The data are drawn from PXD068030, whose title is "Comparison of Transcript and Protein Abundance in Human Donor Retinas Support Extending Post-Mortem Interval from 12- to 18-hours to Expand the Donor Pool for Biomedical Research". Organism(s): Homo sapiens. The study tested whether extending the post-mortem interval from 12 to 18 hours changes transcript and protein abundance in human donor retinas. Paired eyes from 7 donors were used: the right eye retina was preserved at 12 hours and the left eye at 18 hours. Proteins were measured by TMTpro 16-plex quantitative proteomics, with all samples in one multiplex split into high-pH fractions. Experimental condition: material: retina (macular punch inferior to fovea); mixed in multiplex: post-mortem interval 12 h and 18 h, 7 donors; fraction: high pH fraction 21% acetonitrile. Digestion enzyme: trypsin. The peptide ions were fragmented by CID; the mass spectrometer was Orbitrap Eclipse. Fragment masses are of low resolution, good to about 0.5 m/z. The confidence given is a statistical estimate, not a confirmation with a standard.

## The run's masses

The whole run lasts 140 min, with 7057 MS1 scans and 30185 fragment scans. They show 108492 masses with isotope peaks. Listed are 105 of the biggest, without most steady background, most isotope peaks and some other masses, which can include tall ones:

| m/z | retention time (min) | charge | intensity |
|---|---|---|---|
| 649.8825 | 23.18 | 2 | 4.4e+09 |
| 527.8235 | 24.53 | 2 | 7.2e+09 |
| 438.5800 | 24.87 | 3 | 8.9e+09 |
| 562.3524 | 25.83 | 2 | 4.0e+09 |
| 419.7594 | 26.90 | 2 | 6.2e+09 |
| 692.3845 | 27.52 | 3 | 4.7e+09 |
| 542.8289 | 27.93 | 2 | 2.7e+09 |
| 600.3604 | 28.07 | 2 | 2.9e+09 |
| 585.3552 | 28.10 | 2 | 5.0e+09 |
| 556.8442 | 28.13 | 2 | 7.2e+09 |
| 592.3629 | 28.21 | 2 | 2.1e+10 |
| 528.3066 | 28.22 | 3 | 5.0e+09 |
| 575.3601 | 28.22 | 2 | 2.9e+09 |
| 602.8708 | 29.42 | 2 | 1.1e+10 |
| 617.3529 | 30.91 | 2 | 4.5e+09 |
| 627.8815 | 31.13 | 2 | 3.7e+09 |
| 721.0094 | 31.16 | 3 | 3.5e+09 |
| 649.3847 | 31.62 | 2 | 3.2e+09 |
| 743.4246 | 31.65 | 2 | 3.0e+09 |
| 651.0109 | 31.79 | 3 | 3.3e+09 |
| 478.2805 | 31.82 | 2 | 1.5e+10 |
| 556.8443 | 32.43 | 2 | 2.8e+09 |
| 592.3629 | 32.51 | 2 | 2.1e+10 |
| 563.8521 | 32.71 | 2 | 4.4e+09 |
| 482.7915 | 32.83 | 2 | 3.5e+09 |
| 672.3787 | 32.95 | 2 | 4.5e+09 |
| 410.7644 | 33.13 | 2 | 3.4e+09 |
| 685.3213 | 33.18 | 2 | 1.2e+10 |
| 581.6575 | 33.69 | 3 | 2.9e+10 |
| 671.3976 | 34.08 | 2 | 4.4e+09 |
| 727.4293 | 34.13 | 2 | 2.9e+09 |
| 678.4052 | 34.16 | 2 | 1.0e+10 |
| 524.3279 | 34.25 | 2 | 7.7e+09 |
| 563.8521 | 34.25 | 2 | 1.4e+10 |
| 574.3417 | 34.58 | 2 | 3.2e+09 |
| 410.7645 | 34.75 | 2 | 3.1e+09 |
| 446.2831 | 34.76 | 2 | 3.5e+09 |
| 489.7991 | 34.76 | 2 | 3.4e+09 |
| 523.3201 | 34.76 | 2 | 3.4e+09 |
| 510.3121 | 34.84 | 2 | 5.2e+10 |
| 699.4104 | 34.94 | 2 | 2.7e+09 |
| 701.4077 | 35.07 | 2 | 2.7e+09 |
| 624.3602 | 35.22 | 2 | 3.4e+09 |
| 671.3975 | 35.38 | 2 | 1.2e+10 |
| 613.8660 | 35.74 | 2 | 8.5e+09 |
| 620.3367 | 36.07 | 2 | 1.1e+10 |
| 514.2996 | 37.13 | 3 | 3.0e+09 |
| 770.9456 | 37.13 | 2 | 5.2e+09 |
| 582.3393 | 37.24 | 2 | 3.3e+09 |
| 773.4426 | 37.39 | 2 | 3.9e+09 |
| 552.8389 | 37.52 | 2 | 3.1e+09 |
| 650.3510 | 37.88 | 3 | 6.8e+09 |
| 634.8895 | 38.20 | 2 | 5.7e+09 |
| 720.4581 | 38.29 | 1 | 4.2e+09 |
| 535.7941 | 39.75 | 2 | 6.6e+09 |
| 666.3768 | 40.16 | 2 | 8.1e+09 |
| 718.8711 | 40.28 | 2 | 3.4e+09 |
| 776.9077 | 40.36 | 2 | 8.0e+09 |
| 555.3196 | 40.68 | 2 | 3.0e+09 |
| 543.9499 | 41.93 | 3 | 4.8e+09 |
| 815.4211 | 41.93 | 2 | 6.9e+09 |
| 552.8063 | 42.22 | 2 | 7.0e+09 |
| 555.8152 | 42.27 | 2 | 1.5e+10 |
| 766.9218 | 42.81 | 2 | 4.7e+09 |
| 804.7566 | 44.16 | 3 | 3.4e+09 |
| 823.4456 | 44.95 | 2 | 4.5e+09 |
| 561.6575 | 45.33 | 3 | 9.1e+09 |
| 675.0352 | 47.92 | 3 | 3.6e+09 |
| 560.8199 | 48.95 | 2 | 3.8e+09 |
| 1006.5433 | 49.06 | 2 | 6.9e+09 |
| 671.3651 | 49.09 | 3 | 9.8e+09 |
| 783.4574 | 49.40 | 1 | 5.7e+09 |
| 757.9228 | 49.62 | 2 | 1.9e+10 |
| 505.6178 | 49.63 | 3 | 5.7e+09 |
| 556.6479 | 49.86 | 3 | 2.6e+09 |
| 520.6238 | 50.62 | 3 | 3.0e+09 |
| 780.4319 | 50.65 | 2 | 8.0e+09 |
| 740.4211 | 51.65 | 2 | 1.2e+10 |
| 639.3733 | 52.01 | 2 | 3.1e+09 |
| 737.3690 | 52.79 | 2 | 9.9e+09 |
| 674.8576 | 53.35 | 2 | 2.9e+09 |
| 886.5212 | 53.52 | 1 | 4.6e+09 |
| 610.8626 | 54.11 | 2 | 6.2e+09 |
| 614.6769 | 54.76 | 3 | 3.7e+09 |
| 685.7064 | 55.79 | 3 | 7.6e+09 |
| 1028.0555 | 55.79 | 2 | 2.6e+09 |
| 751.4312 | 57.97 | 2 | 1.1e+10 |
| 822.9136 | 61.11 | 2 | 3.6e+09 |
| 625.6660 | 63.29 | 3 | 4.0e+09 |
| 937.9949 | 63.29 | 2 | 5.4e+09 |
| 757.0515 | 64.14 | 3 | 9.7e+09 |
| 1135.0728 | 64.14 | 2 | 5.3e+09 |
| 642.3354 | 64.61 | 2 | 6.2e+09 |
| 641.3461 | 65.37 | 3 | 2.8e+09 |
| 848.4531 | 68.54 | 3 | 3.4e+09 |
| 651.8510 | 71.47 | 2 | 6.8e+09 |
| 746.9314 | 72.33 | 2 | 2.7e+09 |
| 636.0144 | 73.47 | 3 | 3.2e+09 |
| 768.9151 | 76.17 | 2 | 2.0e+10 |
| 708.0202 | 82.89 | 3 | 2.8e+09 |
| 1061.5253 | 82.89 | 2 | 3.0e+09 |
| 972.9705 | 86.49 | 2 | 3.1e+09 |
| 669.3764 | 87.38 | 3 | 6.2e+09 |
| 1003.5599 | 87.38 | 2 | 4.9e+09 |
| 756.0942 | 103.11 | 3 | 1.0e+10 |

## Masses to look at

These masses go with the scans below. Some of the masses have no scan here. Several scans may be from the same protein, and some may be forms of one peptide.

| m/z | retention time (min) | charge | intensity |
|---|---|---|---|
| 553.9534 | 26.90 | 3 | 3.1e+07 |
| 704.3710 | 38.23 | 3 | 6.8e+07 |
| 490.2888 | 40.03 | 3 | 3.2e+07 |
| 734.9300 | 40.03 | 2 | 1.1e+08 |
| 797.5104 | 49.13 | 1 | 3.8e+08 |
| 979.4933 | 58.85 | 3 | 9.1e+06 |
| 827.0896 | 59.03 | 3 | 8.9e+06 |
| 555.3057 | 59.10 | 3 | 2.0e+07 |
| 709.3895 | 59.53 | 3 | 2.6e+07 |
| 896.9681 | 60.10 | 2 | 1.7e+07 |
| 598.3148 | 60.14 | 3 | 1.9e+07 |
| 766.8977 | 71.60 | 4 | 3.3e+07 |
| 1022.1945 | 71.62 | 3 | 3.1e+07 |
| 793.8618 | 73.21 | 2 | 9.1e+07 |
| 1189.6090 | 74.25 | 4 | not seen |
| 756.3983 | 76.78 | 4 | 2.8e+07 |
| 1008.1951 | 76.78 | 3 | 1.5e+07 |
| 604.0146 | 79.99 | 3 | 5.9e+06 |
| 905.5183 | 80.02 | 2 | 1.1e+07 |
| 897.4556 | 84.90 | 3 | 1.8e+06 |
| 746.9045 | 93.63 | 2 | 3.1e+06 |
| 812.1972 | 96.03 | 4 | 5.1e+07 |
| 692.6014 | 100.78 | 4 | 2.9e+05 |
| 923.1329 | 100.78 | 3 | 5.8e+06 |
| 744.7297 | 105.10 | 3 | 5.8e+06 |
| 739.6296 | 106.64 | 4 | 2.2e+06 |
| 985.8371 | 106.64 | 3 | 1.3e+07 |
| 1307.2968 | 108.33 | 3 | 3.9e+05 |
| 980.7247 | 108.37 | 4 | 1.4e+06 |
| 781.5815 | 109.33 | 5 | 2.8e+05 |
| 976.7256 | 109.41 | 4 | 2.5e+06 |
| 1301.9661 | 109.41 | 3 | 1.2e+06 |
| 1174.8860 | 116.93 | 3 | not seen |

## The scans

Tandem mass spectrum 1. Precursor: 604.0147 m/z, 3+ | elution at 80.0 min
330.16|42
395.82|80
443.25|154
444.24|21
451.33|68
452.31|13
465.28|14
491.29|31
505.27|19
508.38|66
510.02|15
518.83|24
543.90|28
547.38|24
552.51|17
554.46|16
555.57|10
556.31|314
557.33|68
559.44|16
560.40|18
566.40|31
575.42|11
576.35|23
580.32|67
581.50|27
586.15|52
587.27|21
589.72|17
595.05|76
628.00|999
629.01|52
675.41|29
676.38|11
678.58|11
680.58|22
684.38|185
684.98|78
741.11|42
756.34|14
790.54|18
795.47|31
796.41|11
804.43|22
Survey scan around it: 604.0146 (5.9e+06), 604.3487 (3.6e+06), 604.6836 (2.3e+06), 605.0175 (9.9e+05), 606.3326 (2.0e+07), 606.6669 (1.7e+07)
Rank 1: (ac)-TDALLPAAPQPLEK(tmtpro)
Confidence: 0.99
Alternative assignments: none in contention
Source protein: Rhophilin-2 (RHPN2, Q8IUC4)
Fragment matches: b3 = 330.16, y4++ = 395.82, b4 = 443.25, b4 isotope = 444.24, y1 = 451.33, y1 isotope = 452.31, y7++ = 543.90, b5 = 556.31, b5 isotope = 557.33, y2 = 580.32, y2 isotope = 581.50, y9++ = 628.00, y10++ = 684.38, y11++ = 741.11, b8 = 795.47, b8 isotope = 796.41

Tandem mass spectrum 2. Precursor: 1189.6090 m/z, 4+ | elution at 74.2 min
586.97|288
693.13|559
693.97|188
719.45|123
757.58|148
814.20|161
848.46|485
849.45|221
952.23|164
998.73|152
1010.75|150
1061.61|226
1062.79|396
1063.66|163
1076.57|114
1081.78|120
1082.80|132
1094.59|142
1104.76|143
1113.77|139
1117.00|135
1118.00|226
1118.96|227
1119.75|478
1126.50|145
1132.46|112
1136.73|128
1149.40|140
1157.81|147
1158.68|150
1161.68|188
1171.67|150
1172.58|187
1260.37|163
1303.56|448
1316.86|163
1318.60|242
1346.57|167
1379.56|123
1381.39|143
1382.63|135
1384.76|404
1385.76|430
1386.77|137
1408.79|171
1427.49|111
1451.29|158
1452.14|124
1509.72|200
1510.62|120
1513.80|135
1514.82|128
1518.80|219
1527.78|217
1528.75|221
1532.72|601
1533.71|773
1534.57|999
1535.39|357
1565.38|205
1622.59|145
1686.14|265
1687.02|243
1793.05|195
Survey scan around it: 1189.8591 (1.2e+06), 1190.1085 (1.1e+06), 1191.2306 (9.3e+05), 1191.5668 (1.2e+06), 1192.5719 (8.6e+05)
Rank 1: (tmtpro)-VESVEPSENEASK(tmtpro)ELEPEMEFEIEPDK(tmtpro)EC(cam)K(tmtpro) picked at isotope +1
Confidence: 0.70
Alternative assignments: (tmtpro)-VESVEPSEN(deam)EASK(tmtpro)ELEPEMEFEIEPDK(tmtpro)EC(cam)K(tmtpro) (0.15)
A deamidated peptide is hard to tell from a heavier isotope of the unmodified one.
Source protein: Pinin (PNN, Q9H307)
Fragment matches for the first candidate: y4++ = 586.97, y6++ = 693.13, b4 = 719.45, y7++ = 757.58, y8++ = 814.20, b5 = 848.46, b5 isotope = 849.45, y10++ = 952.23, b14++ = 1062.79, b15++ = 1118.96, b8 = 1161.68, y4 = 1172.58, y6 = 1384.76, y6 isotope = 1385.76, y29+++ = 1451.29, y7 = 1513.80, y7 isotope = 1514.82, b24++ = 1686.14

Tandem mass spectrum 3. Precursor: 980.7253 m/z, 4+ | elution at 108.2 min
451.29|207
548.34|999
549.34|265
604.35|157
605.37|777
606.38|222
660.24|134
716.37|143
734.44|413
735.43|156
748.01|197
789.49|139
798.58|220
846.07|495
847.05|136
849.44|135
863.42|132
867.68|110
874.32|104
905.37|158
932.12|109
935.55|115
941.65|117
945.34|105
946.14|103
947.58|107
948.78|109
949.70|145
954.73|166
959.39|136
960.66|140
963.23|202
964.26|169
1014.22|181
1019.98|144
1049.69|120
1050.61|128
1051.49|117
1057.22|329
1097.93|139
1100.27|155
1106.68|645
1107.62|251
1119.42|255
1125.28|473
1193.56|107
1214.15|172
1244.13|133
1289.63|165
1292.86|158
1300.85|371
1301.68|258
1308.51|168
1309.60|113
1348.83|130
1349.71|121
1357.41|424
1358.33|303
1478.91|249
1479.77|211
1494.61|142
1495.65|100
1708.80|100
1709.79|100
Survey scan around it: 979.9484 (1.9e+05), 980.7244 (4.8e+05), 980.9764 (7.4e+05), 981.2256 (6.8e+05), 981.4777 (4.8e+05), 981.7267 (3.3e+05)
Rank 1: (tmtpro)-ATDGSLQSEDWTLNM(ox)EIC(cam)DIINETEEGPK(tmtpro)
Confidence: 0.90
Alternative assignments: none in contention
Source protein: TOM1-like protein 2 (TOM1L2, Q6ZVM7)
Fragment matches: y1 = 451.29, y2 = 548.34, y2 isotope = 549.34, y8++ = 604.35, y3 = 605.37, y3 isotope = 606.38, y4-H2O = 716.37, y4 = 734.44, y4 isotope = 735.43, b11++ = 748.01, b6 = 849.44, y5 = 863.42, b7-H2O = 959.39, y15++ = 1049.69, y16++ or b17++ = 1106.68, b9 = 1193.56, b19++ = 1244.13, b20++ = 1300.85, b10 = 1308.51, b10 isotope = 1309.60, b21++ = 1357.41, b23++ = 1478.91, b11 = 1494.61, b11 isotope = 1495.65, y12 or b13 = 1708.80

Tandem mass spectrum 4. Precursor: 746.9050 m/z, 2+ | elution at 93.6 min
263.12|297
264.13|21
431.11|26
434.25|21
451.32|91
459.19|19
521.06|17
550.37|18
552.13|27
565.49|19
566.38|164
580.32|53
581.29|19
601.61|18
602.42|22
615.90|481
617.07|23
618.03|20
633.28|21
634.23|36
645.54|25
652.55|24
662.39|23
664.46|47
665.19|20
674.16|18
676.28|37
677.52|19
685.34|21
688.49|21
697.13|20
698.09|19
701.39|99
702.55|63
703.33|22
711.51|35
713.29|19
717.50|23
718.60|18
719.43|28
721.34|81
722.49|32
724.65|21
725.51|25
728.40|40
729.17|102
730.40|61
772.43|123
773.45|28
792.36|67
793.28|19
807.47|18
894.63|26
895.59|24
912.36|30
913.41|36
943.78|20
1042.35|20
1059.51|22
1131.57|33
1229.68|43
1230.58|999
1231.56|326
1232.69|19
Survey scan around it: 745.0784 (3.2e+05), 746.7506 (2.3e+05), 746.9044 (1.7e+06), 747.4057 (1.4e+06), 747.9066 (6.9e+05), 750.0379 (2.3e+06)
Rank 1: (tmtpro)-EPAVAPDFVPF
Confidence: 0.99
Alternative assignments: none in contention
Source protein: Uncharacterized protein KIAA2013 (KIAA2013, Q8IYS2)
Fragment matches: y2 = 263.12, b1 = 434.25, b3 = 602.42, b4 = 701.39, y6 = 721.34, y6 isotope = 722.49, b5 = 772.43, b5 isotope = 773.45, y7 = 792.36, y7 isotope = 793.28, y10 = 1059.51, b8 = 1131.57, b9 = 1230.58, b9 isotope = 1231.56

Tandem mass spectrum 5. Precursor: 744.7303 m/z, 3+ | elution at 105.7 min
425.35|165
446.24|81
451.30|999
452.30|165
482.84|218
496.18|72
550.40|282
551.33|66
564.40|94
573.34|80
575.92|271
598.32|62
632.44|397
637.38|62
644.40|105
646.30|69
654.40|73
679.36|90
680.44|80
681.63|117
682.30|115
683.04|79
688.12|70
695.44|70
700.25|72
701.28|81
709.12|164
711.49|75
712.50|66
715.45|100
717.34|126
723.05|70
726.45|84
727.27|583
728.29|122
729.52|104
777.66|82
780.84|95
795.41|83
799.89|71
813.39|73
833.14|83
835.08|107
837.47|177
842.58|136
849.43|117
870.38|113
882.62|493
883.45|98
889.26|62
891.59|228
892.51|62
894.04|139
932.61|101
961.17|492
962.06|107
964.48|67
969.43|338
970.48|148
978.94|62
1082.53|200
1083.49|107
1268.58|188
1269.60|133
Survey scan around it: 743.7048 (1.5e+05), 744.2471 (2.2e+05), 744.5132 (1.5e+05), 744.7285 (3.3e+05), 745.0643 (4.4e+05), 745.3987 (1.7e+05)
Rank 1: unidentified

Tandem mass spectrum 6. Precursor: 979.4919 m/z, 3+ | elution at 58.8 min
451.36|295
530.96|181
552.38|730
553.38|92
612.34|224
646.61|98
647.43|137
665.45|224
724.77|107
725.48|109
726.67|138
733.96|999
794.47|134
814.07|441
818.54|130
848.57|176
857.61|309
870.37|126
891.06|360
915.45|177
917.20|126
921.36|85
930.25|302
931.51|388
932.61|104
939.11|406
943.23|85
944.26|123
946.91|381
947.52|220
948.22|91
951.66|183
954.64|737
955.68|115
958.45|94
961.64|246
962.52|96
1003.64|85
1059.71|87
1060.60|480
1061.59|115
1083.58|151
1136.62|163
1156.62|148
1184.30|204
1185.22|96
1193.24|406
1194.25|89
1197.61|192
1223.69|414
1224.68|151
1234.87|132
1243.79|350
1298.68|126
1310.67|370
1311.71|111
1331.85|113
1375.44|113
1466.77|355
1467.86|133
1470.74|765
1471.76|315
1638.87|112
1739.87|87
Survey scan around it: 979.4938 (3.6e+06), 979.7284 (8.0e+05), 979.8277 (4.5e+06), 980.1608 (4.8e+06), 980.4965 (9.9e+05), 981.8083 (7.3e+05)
Rank 1: (tmtpro)-TIQGNIEYSC(cam)PATNEC(cam)EITK(tmtpro)
Confidence: 0.99
Alternative assignments: none in contention
Source protein: Estrogen-related receptor gamma (ESRRG, P62508) (or a close relative)
Fragment matches: y1 = 451.36, b7++ = 530.96, y2 = 552.38, y2 isotope = 553.38, b8++ = 612.34, b3 = 647.43, y3 = 665.45, y10++ = 733.96, y4 = 794.47, y11++ = 814.07, b5 = 818.54, y12-H2O++ = 848.57, y12++ = 857.61, b13++ = 870.37, b6 = 931.51, b6 isotope = 932.61, y13++ = 939.11, y5 = 954.64, y5 isotope = 955.68, y14++ = 1003.64, b7 = 1060.60, b7 isotope = 1061.59, y6 = 1083.58, b17++ or y17-H2O++ = 1136.62, b18-H2O++ = 1184.30, b18++ = 1193.24, y7 = 1197.61, b8 = 1223.69, b8 isotope = 1224.68, b19++ = 1243.79, y8 = 1298.68, b9 = 1310.67, b9 isotope = 1311.71, y10 = 1466.77, y10 isotope = 1467.86, b10 = 1470.74, b10 isotope = 1471.76, b12 = 1638.87, b13 = 1739.87

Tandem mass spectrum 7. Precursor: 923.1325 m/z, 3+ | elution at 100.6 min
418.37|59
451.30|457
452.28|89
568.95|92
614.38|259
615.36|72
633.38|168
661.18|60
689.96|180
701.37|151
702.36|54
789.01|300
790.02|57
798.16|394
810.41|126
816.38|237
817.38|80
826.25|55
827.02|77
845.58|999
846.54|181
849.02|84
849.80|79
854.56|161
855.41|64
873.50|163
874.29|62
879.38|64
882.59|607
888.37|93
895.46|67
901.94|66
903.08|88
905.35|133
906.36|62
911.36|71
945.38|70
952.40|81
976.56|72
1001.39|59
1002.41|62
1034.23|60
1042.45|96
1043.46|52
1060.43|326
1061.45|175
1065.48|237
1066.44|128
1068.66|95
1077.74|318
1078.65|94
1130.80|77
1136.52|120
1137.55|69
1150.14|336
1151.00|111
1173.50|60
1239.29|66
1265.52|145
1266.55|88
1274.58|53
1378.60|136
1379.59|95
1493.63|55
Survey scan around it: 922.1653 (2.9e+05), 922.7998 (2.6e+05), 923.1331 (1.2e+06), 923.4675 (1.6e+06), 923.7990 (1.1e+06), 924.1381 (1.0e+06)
Rank 1: (tmtpro)-QAFDDAIAELDTLN(deam)EDSYK(tmtpro)
Confidence: 0.95
Alternative assignments: none in contention
Source protein: 14-3-3 protein eta (YWHAH, Q04917)
Fragment matches: y1 = 451.30, y1 isotope = 452.28, b8++ = 568.95, y2 = 614.38, y2 isotope = 615.36, b9++ or b3-H2O = 633.38, b10++ = 689.96, y3 = 701.37, y3 isotope = 702.36, b12-H2O++ = 789.01, b12++ = 798.16, y4 = 816.38, y4 isotope = 817.38, b13-H2O++ = 845.58, b13++ = 854.56, b14-H2O++ = 903.08, y5 = 945.38, b6 = 952.40, b15++ = 976.56, y15++ = 1001.39, y6-H2O = 1042.45, y6 = 1060.43, y6 isotope = 1061.45, b7 = 1065.48, b7 isotope = 1066.44, b17-H2O++ = 1068.66, b17++ = 1077.74, b8 = 1136.52, b8 isotope = 1137.55, b18-H2O++ = 1150.14, y7 = 1173.50, b9 = 1265.52, b9 isotope = 1266.55, y8 = 1274.58, b10 = 1378.60, b10 isotope = 1379.59, b11 = 1493.63

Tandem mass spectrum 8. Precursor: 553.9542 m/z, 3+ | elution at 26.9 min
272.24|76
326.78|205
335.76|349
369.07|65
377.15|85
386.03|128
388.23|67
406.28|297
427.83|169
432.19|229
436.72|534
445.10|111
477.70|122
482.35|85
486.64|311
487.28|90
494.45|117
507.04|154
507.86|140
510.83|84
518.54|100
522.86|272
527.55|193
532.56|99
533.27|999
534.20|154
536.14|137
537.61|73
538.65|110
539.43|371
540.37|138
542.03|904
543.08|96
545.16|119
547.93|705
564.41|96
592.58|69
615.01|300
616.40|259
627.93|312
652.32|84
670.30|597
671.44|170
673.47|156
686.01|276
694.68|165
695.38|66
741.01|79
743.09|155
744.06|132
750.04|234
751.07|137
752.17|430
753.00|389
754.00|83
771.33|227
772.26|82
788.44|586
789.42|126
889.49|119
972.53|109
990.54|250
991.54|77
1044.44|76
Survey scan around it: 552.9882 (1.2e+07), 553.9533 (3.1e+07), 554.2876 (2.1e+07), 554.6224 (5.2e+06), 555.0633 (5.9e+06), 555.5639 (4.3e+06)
Rank 1: (tmtpro)-TPLGDTTHTC(cam)PR
Confidence: 0.99
Alternative assignments: none in contention
Source protein: Immunoglobulin heavy constant gamma 3 (IGHG3, P01860)
Fragment matches: y2 = 272.24, y5++ = 335.76, b1 = 406.28, y3 = 432.19, y7++ = 436.72, y8++ = 494.45, y9++ = 522.86, y4 = 533.27, y4 isotope = 534.20, parent-H2O+++ = 547.93, b8++ = 564.41, b9++ = 615.01, b3 = 616.40, y11++ = 627.93, y5-H2O = 652.32, y5 = 670.30, y5 isotope = 671.44, b4 = 673.47, b10-H2O++ = 686.01, y6 = 771.33, y6 isotope = 772.26, b5 = 788.44, b5 isotope = 789.42, b6 = 889.49, b7-H2O = 972.53, b7 = 990.54, b7 isotope = 991.54, y9 = 1044.44

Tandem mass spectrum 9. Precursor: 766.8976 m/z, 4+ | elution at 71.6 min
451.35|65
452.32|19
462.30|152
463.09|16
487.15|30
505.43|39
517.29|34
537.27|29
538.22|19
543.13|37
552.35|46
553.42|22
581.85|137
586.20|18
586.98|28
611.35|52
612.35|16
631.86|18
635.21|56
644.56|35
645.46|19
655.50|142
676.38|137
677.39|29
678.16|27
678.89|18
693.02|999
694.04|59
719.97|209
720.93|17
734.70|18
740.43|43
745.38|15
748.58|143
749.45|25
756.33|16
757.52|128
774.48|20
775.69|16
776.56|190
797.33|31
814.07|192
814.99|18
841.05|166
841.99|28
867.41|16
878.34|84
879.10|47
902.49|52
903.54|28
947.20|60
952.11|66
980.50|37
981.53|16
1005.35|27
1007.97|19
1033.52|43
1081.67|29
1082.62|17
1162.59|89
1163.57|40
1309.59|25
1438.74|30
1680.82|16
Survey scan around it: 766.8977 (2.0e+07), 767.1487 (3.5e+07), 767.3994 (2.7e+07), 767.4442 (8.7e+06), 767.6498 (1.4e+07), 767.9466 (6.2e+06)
Rank 1: (tmtpro)-ELEPEMEFEIEPDK(tmtpro)EC(cam)K(tmtpro)
Confidence: 0.99
Alternative assignments: none in contention
Source protein: Pinin (PNN, Q9H307)
Fragment matches: y1 = 451.35, y1 isotope = 452.32, b7++ = 581.85, y4++ = 586.98, y2 = 611.35, y2 isotope = 612.35, y5++ = 644.56, b8++ = 655.50, b3 = 676.38, b3 isotope = 677.39, y6++ = 693.02, b9++ = 719.97, y3 = 740.43, y7-H2O++ = 748.58, y7++ = 757.52, b10++ = 776.56, y8++ = 814.07, b11++ = 841.05, y9++ = 878.34, b5 = 902.49, b5 isotope = 903.54, b13++ = 947.20, y10++ = 952.11, b6 = 1033.52, b7 = 1162.59, b7 isotope = 1163.57, b8 = 1309.59, b9 = 1438.74, b11 = 1680.82

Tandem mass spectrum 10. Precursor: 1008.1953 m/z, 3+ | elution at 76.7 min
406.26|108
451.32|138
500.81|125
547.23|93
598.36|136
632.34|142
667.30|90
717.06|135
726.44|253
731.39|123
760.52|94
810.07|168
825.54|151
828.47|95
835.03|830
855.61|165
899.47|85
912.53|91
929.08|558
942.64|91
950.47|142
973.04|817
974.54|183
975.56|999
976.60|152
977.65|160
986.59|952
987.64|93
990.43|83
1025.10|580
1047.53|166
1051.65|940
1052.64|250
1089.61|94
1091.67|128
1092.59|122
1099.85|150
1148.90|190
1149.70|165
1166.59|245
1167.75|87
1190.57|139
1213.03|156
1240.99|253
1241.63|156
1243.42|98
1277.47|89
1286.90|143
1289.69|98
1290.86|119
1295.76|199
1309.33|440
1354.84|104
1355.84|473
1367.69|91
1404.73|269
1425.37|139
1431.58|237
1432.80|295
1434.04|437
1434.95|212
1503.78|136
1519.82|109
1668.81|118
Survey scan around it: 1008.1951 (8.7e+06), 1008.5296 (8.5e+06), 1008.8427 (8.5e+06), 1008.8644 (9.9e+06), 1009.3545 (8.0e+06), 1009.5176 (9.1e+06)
Rank 1: (tmtpro)-TPEVTC(cam)VVVDVSHEDPEVQFK(tmtpro)
Confidence: 0.99
Alternative assignments: none in contention
Source protein: Immunoglobulin heavy constant gamma 3 (IGHG3, P01860)
Fragment matches: b1 = 406.26, y1 = 451.32, y2 = 598.36, b3 = 632.34, y9++ = 717.06, y3 = 726.44, b4 = 731.39, y10++ = 760.52, y11++ = 810.07, y4 = 825.54, b13-H2O++ = 855.61, b14++ = 929.08, b6-H2O = 974.54, b15-H2O++ = 977.65, b15++ = 986.59, y6 = 1051.65, y6 isotope = 1052.64, b7 = 1091.67, b17++ = 1099.85, y7 = 1166.59, y7 isotope = 1167.75, b8 = 1190.57, b19++ = 1213.03, b20++ = 1286.90, b9 = 1289.69, y8 = 1295.76, y20++ = 1309.33, b10 = 1404.73, y9 = 1432.80, b11 = 1503.78, y10 = 1519.82

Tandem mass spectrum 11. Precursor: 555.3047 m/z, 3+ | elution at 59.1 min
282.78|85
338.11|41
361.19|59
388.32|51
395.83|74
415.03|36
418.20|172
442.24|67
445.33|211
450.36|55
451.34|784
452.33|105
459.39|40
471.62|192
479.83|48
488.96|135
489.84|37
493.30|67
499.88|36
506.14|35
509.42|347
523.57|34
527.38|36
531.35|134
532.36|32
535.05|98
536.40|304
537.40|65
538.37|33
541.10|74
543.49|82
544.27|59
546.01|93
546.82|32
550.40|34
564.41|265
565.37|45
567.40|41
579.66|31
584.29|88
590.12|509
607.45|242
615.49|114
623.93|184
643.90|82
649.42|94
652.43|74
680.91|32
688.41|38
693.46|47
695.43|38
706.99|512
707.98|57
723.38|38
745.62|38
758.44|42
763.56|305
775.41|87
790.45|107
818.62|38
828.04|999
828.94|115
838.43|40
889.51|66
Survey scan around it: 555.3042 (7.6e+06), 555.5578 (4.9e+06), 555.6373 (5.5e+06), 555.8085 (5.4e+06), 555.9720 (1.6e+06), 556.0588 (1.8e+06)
Rank 1: (tmtpro)-DLEGAVSR(cit)LGGER
Confidence: 0.40
Alternative assignments: none in contention
Source protein: Pinin (PNN, Q9H307), if the peptide is right
Fragment matches: y3 = 361.19, y7++ = 388.32, y4 = 418.20, b6++ = 445.33, b7++ = 488.96, y5 = 531.35, y5 isotope = 532.36, b8++ = 567.40, b9++ = 623.93, b10++ = 652.43, b11++ = 680.91, y6 = 688.41, y7 = 775.41, b5 = 790.45, b6 = 889.51

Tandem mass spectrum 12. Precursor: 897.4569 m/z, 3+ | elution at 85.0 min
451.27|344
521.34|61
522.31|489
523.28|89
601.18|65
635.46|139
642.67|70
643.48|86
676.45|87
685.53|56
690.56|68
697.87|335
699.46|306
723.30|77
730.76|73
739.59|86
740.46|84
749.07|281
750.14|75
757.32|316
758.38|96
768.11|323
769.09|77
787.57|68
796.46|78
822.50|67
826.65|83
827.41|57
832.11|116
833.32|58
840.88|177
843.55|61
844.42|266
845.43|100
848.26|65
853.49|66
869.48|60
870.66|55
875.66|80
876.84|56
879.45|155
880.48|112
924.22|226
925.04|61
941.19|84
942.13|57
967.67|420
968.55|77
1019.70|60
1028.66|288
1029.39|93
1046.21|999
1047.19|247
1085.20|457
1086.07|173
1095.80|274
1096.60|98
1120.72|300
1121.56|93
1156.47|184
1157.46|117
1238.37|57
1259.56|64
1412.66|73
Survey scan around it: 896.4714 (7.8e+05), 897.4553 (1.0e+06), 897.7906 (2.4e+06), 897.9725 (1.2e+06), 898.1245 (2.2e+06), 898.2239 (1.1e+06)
Rank 1: NEVEEGVSPSQPSMDGILDAIAK(tmtpro)
Confidence: 0.90
Alternative assignments: none in contention
Source protein: Exocyst complex component 3 (EXOC3, O60645)
Fragment matches: y1 = 451.27, y2 = 522.31, y2 isotope = 523.28, b5 = 601.18, y3 = 635.46, b7 = 757.32, b7 isotope = 758.38, y12++ = 768.11, b16++ = 822.50, y13++ = 832.11, b8 = 844.42, b8 isotope = 845.43, y14++ = 875.66, y15++ = 924.22, y16++ = 967.67, b20++ = 1028.66, b21++ = 1085.20, b22++ = 1120.72, b11 = 1156.47, b11 isotope = 1157.46

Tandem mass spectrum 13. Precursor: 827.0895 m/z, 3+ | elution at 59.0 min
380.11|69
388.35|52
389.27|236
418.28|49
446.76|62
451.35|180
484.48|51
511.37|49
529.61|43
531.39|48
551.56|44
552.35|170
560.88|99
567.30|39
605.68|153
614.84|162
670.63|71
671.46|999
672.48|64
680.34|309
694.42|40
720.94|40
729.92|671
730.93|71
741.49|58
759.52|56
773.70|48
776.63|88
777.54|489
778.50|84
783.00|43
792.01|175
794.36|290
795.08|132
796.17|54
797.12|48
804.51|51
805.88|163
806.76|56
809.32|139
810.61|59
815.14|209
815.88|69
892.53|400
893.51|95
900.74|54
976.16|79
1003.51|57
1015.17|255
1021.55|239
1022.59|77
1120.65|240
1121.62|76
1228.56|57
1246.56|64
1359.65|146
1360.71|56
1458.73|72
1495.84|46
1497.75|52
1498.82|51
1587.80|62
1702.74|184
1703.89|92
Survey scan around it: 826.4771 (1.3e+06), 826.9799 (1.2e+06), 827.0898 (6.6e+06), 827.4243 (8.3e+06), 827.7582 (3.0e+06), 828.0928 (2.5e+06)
Rank 1: (tmtpro)-LYDDC(cam)SSTIVEDPQTK(tmtpro)
Confidence: 0.99
Alternative assignments: none in contention
Source protein: Estrogen-related receptor gamma (ESRRG, P62508)
Fragment matches: y4++ = 389.27, b1 = 418.28, y5++ = 446.76, y1 = 451.35, y6++ = 511.37, y2 = 552.35, y7++ = 560.88, b8-H2O++ = 614.84, b9-H2O++ = 671.46, y3 or b9++ = 680.34, b10-H2O++ = 720.94, b10++ = 729.92, y4-H2O = 759.52, y4 = 777.54, y4 isotope = 778.50, b11++ = 794.36, y5 = 892.53, y5 isotope = 893.51, y6-H2O = 1003.51, b15++ = 1015.17, y6 = 1021.55, y7 = 1120.65, y7 isotope = 1121.62, b8-H2O = 1228.56, b8 = 1246.56, b9 = 1359.65, b9 isotope = 1360.71, b10 = 1458.73, b11 = 1587.80, b12 = 1702.74, b12 isotope = 1703.89

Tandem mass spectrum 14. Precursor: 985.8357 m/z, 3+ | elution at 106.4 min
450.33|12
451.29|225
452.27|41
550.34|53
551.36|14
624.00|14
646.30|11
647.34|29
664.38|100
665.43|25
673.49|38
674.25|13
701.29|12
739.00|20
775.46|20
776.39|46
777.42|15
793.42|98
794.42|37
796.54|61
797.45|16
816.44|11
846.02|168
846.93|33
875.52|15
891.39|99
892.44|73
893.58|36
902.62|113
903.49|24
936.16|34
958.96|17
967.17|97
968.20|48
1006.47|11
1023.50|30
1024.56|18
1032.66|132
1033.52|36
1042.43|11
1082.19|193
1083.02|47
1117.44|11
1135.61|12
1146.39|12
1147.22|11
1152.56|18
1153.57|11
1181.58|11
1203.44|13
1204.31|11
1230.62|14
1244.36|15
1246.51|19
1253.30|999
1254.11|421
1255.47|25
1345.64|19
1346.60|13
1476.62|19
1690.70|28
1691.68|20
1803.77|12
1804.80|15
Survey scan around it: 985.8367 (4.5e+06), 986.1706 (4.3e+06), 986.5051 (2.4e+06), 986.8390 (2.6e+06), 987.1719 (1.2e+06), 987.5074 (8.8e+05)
Rank 1: (tmtpro)-QQDSQPEEVMDVLEMVENVK(tmtpro)
Confidence: 0.99
Alternative assignments: none in contention
Source protein: Pinin (PNN, Q9H307)
Fragment matches: y1 = 451.29, y1 isotope = 452.27, y2 = 550.34, y2 isotope = 551.36, y3-NH3 = 647.34, y3 = 664.38, y3 isotope = 665.43, y4-NH3 = 776.39, y4-NH3 isotope = 777.42, y4 = 793.42, y4 isotope = 794.42, b11++ = 796.54, b12++ = 846.02, b5 = 891.39, b13++ = 902.62, b14++ = 967.17, y6 = 1023.50, y6 isotope = 1024.56, b15++ = 1032.66, b16++ = 1082.19, b19++ = 1253.30, b10 = 1476.62, b12 = 1690.70, b12 isotope = 1691.68

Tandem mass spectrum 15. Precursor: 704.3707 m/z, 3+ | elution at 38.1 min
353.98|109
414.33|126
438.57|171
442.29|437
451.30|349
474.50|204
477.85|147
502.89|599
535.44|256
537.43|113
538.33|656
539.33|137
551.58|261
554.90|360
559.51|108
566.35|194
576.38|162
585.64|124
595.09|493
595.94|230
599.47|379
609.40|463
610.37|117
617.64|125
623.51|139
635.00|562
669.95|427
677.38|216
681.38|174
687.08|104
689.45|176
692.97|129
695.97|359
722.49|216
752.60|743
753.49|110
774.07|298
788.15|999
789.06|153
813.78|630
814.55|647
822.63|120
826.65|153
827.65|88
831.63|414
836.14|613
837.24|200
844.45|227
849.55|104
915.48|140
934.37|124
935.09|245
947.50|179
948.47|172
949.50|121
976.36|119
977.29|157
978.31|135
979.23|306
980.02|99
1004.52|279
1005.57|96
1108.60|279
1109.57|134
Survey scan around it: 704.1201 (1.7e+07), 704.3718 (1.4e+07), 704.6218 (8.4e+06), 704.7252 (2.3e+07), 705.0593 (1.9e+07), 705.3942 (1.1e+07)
Rank 1: unassigned

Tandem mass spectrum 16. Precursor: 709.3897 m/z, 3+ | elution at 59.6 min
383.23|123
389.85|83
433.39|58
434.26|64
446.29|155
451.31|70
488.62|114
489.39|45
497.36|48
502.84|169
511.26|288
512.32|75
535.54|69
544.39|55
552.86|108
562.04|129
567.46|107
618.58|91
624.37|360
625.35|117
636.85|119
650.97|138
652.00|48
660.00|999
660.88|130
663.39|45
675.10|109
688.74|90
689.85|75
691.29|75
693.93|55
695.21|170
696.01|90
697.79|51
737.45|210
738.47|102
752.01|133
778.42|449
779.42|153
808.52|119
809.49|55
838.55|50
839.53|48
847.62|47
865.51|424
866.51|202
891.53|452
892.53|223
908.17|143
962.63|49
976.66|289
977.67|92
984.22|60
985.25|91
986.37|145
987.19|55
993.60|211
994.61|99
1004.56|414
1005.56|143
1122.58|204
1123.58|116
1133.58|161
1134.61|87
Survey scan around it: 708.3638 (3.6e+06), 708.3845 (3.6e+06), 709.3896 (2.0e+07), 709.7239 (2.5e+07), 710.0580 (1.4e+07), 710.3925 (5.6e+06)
Rank 1: (tmtpro)-ETQDLIEQGALLQAHR
Confidence: 0.99
Alternative assignments: none in contention
Source protein: Exocyst complex component 3 (EXOC3, O60645)
Fragment matches: y3 = 383.23, y8++ = 433.39, b1 = 434.26, y9++ = 497.36, y4 = 511.26, y4 isotope = 512.32, y10++ = 562.04, y11++ = 618.58, y5 = 624.37, y5 isotope = 625.35, b9-H2O++ = 650.97, b9++ = 660.00, b3 = 663.39, y12++ = 675.10, y6 = 737.45, y6 isotope = 738.47, b11++ = 752.01, b4 = 778.42, b4 isotope = 779.42, y7 = 808.52, y7 isotope = 809.49, y8 = 865.51, y8 isotope = 866.51, b5 = 891.53, b5 isotope = 892.53, b14++ = 908.17, b15++ = 976.66, y9 = 993.60, y9 isotope = 994.61, b6 = 1004.56, b6 isotope = 1005.56, y10 = 1122.58, y10 isotope = 1123.58, b7 = 1133.58, b7 isotope = 1134.61

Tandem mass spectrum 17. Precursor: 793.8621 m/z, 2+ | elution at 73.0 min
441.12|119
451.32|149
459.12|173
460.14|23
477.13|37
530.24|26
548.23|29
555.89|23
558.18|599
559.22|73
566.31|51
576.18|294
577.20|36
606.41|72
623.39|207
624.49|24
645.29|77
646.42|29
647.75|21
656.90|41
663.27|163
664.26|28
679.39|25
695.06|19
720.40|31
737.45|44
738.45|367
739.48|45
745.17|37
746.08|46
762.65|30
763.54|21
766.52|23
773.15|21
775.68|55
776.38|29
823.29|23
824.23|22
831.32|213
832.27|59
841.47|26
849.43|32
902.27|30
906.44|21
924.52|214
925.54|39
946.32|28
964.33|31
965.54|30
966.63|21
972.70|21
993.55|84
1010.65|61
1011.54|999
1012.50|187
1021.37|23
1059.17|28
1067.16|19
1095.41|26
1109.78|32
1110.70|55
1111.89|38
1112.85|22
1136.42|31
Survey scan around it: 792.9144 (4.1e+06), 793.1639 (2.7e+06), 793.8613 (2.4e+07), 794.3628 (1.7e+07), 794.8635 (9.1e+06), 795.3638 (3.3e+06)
Rank 1: no confident match

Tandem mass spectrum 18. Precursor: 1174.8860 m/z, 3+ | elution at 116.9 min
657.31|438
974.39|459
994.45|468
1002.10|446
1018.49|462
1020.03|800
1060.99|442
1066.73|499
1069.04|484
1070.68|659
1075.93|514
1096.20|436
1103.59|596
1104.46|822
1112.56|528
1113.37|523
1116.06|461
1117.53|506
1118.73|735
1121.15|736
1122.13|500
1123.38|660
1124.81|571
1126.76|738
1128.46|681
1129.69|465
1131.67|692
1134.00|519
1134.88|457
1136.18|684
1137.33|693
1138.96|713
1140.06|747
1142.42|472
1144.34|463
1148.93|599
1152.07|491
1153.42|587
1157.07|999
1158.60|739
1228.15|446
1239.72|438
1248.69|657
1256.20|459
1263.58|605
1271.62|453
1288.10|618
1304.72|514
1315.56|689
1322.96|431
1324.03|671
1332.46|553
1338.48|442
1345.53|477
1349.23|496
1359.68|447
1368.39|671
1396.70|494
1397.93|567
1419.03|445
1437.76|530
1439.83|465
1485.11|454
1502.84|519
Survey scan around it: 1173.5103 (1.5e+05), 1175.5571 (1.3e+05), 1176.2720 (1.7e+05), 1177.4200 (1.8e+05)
Rank 1: not identified

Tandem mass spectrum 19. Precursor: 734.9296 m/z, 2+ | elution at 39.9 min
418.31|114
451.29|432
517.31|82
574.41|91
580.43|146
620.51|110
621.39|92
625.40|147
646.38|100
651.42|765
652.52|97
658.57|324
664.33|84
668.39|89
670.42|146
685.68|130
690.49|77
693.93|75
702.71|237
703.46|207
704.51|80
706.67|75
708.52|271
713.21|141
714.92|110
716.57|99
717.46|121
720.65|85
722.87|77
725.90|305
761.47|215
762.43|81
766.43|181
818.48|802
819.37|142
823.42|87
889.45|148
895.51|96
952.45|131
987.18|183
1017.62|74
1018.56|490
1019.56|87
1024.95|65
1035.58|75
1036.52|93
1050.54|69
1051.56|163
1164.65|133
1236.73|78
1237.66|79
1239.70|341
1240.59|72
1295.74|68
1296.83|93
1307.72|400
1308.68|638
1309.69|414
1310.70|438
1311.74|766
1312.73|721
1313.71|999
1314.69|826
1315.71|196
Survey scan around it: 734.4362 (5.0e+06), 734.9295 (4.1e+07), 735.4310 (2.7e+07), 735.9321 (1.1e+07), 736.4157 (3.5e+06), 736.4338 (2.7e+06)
Rank 1: (tmtpro)-LVEDQEK(tmtpro)
Confidence: 0.90
Alternative assignments: none in contention
Source protein: B-cell receptor-associated protein 29 (BCAP29, Q9UHQ4)
Fragment matches: b1 = 418.31, y1 = 451.29, b2 = 517.31, y2 = 580.43, b3 = 646.38, y3-H2O = 690.49, y3 = 708.52, parent-H2O++ = 725.90, b4 = 761.47, b4 isotope = 762.43, y4 = 823.42, b5 = 889.45, y5 = 952.45, b6 = 1018.56, b6 isotope = 1019.56, y6 = 1051.56

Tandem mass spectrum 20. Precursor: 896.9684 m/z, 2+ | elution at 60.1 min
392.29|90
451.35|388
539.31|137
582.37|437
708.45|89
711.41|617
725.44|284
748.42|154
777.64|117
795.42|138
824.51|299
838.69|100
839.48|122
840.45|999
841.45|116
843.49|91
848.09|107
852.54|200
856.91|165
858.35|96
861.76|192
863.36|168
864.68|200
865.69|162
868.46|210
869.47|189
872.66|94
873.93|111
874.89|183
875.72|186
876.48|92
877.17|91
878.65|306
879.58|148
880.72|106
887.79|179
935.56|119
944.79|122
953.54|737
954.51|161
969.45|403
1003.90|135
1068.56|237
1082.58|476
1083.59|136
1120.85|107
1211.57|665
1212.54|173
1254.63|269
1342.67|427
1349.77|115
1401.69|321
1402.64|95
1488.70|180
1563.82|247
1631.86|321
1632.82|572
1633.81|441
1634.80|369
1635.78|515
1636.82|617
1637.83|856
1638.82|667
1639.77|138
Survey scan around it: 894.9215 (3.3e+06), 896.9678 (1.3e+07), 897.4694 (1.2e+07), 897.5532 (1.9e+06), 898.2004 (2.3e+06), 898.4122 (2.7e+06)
Rank 1: (tmtpro)-SFGEDEIEMK(tmtpro)
Confidence: 0.99
Alternative assignments: none in contention
Source protein: Rhophilin-2 (RHPN2, Q8IUC4) (or a close relative)
Fragment matches: b1 = 392.29, y1 = 451.35, b2 = 539.31, y2 = 582.37, y3 = 711.41, b4 = 725.44, y4 = 824.51, b5 = 840.45, b5 isotope = 841.45, parent-H2O++ = 887.79, y5-H2O = 935.56, y5 = 953.54, y5 isotope = 954.51, b6 = 969.45, y6 = 1068.56, b7 = 1082.58, b7 isotope = 1083.59, b8 = 1211.57, b8 isotope = 1212.54, y8 = 1254.63, b9 = 1342.67, y9 = 1401.69, y9 isotope = 1402.64

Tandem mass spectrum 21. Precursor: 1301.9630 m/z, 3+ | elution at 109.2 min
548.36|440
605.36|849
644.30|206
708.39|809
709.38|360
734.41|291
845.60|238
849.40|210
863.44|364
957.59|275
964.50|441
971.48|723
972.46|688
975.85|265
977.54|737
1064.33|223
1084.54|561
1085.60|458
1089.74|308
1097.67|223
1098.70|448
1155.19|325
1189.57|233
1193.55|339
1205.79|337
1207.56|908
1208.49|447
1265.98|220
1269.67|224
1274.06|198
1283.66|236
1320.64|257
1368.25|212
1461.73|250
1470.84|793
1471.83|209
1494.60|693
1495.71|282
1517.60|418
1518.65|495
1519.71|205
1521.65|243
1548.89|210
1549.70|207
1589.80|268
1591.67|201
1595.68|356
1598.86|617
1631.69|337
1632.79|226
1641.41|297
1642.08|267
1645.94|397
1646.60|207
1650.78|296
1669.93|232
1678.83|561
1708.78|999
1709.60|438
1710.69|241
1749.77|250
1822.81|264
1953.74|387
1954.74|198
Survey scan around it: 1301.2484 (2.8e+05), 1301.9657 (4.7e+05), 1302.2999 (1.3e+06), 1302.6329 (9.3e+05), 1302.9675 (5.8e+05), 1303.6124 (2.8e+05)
Compared with scan 3, the neutral mass is about 16.00 Da lighter. The peaks in common include scan 3's b6, b9, b11, y2, y3, y4 and y5. Shifted by that mass, divided by the ion's charge: that scan's b23++ to 1470.84.
Rank 1: (tmtpro)-ATDGSLQSEDWTLNMEIC(cam)DIINETEEGPK(tmtpro)
Confidence: 0.99
Alternative assignments: none in contention
Source protein: TOM1-like protein 2 (TOM1L2, Q6ZVM7)
Fragment matches: y2 = 548.36, y3 = 605.36, y4 = 734.41, b6 = 849.40, y5 = 863.44, y6 = 964.50, y14++ = 975.85, b15++ or b7 = 977.54, y16++ or b17++ = 1098.70, y17++ = 1155.19, y8-H2O = 1189.57, b9 = 1193.55, y18++ = 1205.79, y8 = 1207.56, y8 isotope = 1208.49, b20-H2O++ = 1283.66, y9 = 1320.64, b23-H2O++ = 1461.73, b23++ = 1470.84, b11 = 1494.60, b11 isotope = 1495.71, b24++ = 1521.65, y11 = 1548.89, y11 isotope = 1549.70, b12 = 1595.68, b26-H2O++ = 1641.41, b27-H2O++ = 1669.93, b27++ = 1678.83, y12 or b13 = 1708.78, b14 = 1822.81, b15 = 1953.74, b15 isotope = 1954.74

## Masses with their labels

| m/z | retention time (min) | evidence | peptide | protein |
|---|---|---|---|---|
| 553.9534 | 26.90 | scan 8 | (tmtpro)-TPLGDTTHTC(cam)PR | IGHG3 |
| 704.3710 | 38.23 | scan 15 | not assigned | - |
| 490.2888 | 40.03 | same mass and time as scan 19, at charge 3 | (tmtpro)-LVEDQEK(tmtpro) | BCAP29 |
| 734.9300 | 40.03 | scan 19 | (tmtpro)-LVEDQEK(tmtpro) | BCAP29 |
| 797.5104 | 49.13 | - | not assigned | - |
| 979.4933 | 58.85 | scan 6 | (tmtpro)-TIQGNIEYSC(cam)PATNEC(cam)EITK(tmtpro) | ESRRG (or a close relative) |
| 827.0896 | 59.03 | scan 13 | (tmtpro)-LYDDC(cam)SSTIVEDPQTK(tmtpro) | ESRRG |
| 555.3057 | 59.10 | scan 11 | (tmtpro)-DLEGAVSR(cit)LGGER (only a guess) | PNN, if the peptide is right |
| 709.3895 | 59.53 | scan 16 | (tmtpro)-ETQDLIEQGALLQAHR | EXOC3 |
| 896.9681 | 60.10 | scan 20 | (tmtpro)-SFGEDEIEMK(tmtpro) | RHPN2 (or a close relative) |
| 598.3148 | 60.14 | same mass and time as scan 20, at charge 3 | (tmtpro)-SFGEDEIEMK(tmtpro) | RHPN2 (or a close relative) |
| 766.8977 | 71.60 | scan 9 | (tmtpro)-ELEPEMEFEIEPDK(tmtpro)EC(cam)K(tmtpro) | PNN |
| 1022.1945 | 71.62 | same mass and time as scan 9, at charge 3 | (tmtpro)-ELEPEMEFEIEPDK(tmtpro)EC(cam)K(tmtpro) | PNN |
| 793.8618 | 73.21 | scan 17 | not assigned | - |
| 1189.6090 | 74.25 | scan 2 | (tmtpro)-VESVEPSENEASK(tmtpro)ELEPEMEFEIEPDK(tmtpro)EC(cam)K(tmtpro) picked at isotope +1 (uncertain) | PNN |
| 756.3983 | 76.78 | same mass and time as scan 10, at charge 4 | (tmtpro)-TPEVTC(cam)VVVDVSHEDPEVQFK(tmtpro) | IGHG3 |
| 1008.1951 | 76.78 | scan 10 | (tmtpro)-TPEVTC(cam)VVVDVSHEDPEVQFK(tmtpro) | IGHG3 |
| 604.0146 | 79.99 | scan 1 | (ac)-TDALLPAAPQPLEK(tmtpro) | RHPN2 |
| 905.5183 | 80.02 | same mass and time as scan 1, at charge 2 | (ac)-TDALLPAAPQPLEK(tmtpro) | RHPN2 |
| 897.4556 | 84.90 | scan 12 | NEVEEGVSPSQPSMDGILDAIAK(tmtpro) | EXOC3 |
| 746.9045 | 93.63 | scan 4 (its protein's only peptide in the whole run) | (tmtpro)-EPAVAPDFVPF | KIAA2013 (rests on one peptide) |
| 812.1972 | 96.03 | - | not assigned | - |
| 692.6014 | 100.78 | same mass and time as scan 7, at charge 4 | (tmtpro)-QAFDDAIAELDTLN(deam)EDSYK(tmtpro) | YWHAH |
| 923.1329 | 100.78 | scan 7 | (tmtpro)-QAFDDAIAELDTLN(deam)EDSYK(tmtpro) | YWHAH |
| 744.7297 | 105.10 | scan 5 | not assigned | - |
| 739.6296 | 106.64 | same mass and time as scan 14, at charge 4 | (tmtpro)-QQDSQPEEVMDVLEMVENVK(tmtpro) | PNN |
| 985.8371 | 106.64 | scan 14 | (tmtpro)-QQDSQPEEVMDVLEMVENVK(tmtpro) | PNN |
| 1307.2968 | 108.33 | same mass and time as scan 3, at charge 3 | (tmtpro)-ATDGSLQSEDWTLNM(ox)EIC(cam)DIINETEEGPK(tmtpro) | TOM1L2 |
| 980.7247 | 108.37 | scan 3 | (tmtpro)-ATDGSLQSEDWTLNM(ox)EIC(cam)DIINETEEGPK(tmtpro) | TOM1L2 |
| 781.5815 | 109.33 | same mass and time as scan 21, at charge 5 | (tmtpro)-ATDGSLQSEDWTLNMEIC(cam)DIINETEEGPK(tmtpro) | TOM1L2 |
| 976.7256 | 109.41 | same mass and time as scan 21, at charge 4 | (tmtpro)-ATDGSLQSEDWTLNMEIC(cam)DIINETEEGPK(tmtpro) | TOM1L2 |
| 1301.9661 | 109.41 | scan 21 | (tmtpro)-ATDGSLQSEDWTLNMEIC(cam)DIINETEEGPK(tmtpro) | TOM1L2 |
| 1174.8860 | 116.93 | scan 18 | not assigned | - |

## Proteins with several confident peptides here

- Scans 1 and 20: 2 peptides of Rhophilin-2 (RHPN2, Q8IUC4). These scans cover residues 2-15 and 580-589 of its 686 residues. 1 of the peptides could also come from a close relative.
- Scans 2, 9 and 14: 3 peptides of Pinin (PNN, Q9H307). These scans cover residues 378-397 and 411-440 of its 717 residues. Scan 11 may belong here too.
- Scans 6 and 13: 2 peptides of Estrogen-related receptor gamma (ESRRG, P62508). These scans cover residues 100-115 and 155-174 of its 458 residues. 1 of the peptides could also come from a close relative.
- Scans 8 and 10: 2 peptides of Immunoglobulin heavy constant gamma 3 (IGHG3, P01860). These scans cover residues 102-113 and 186-206 of its 446 residues.
- Scans 12 and 16: 2 peptides of Exocyst complex component 3 (EXOC3, O60645). These scans cover residues 128-143 and 514-536 of its 745 residues.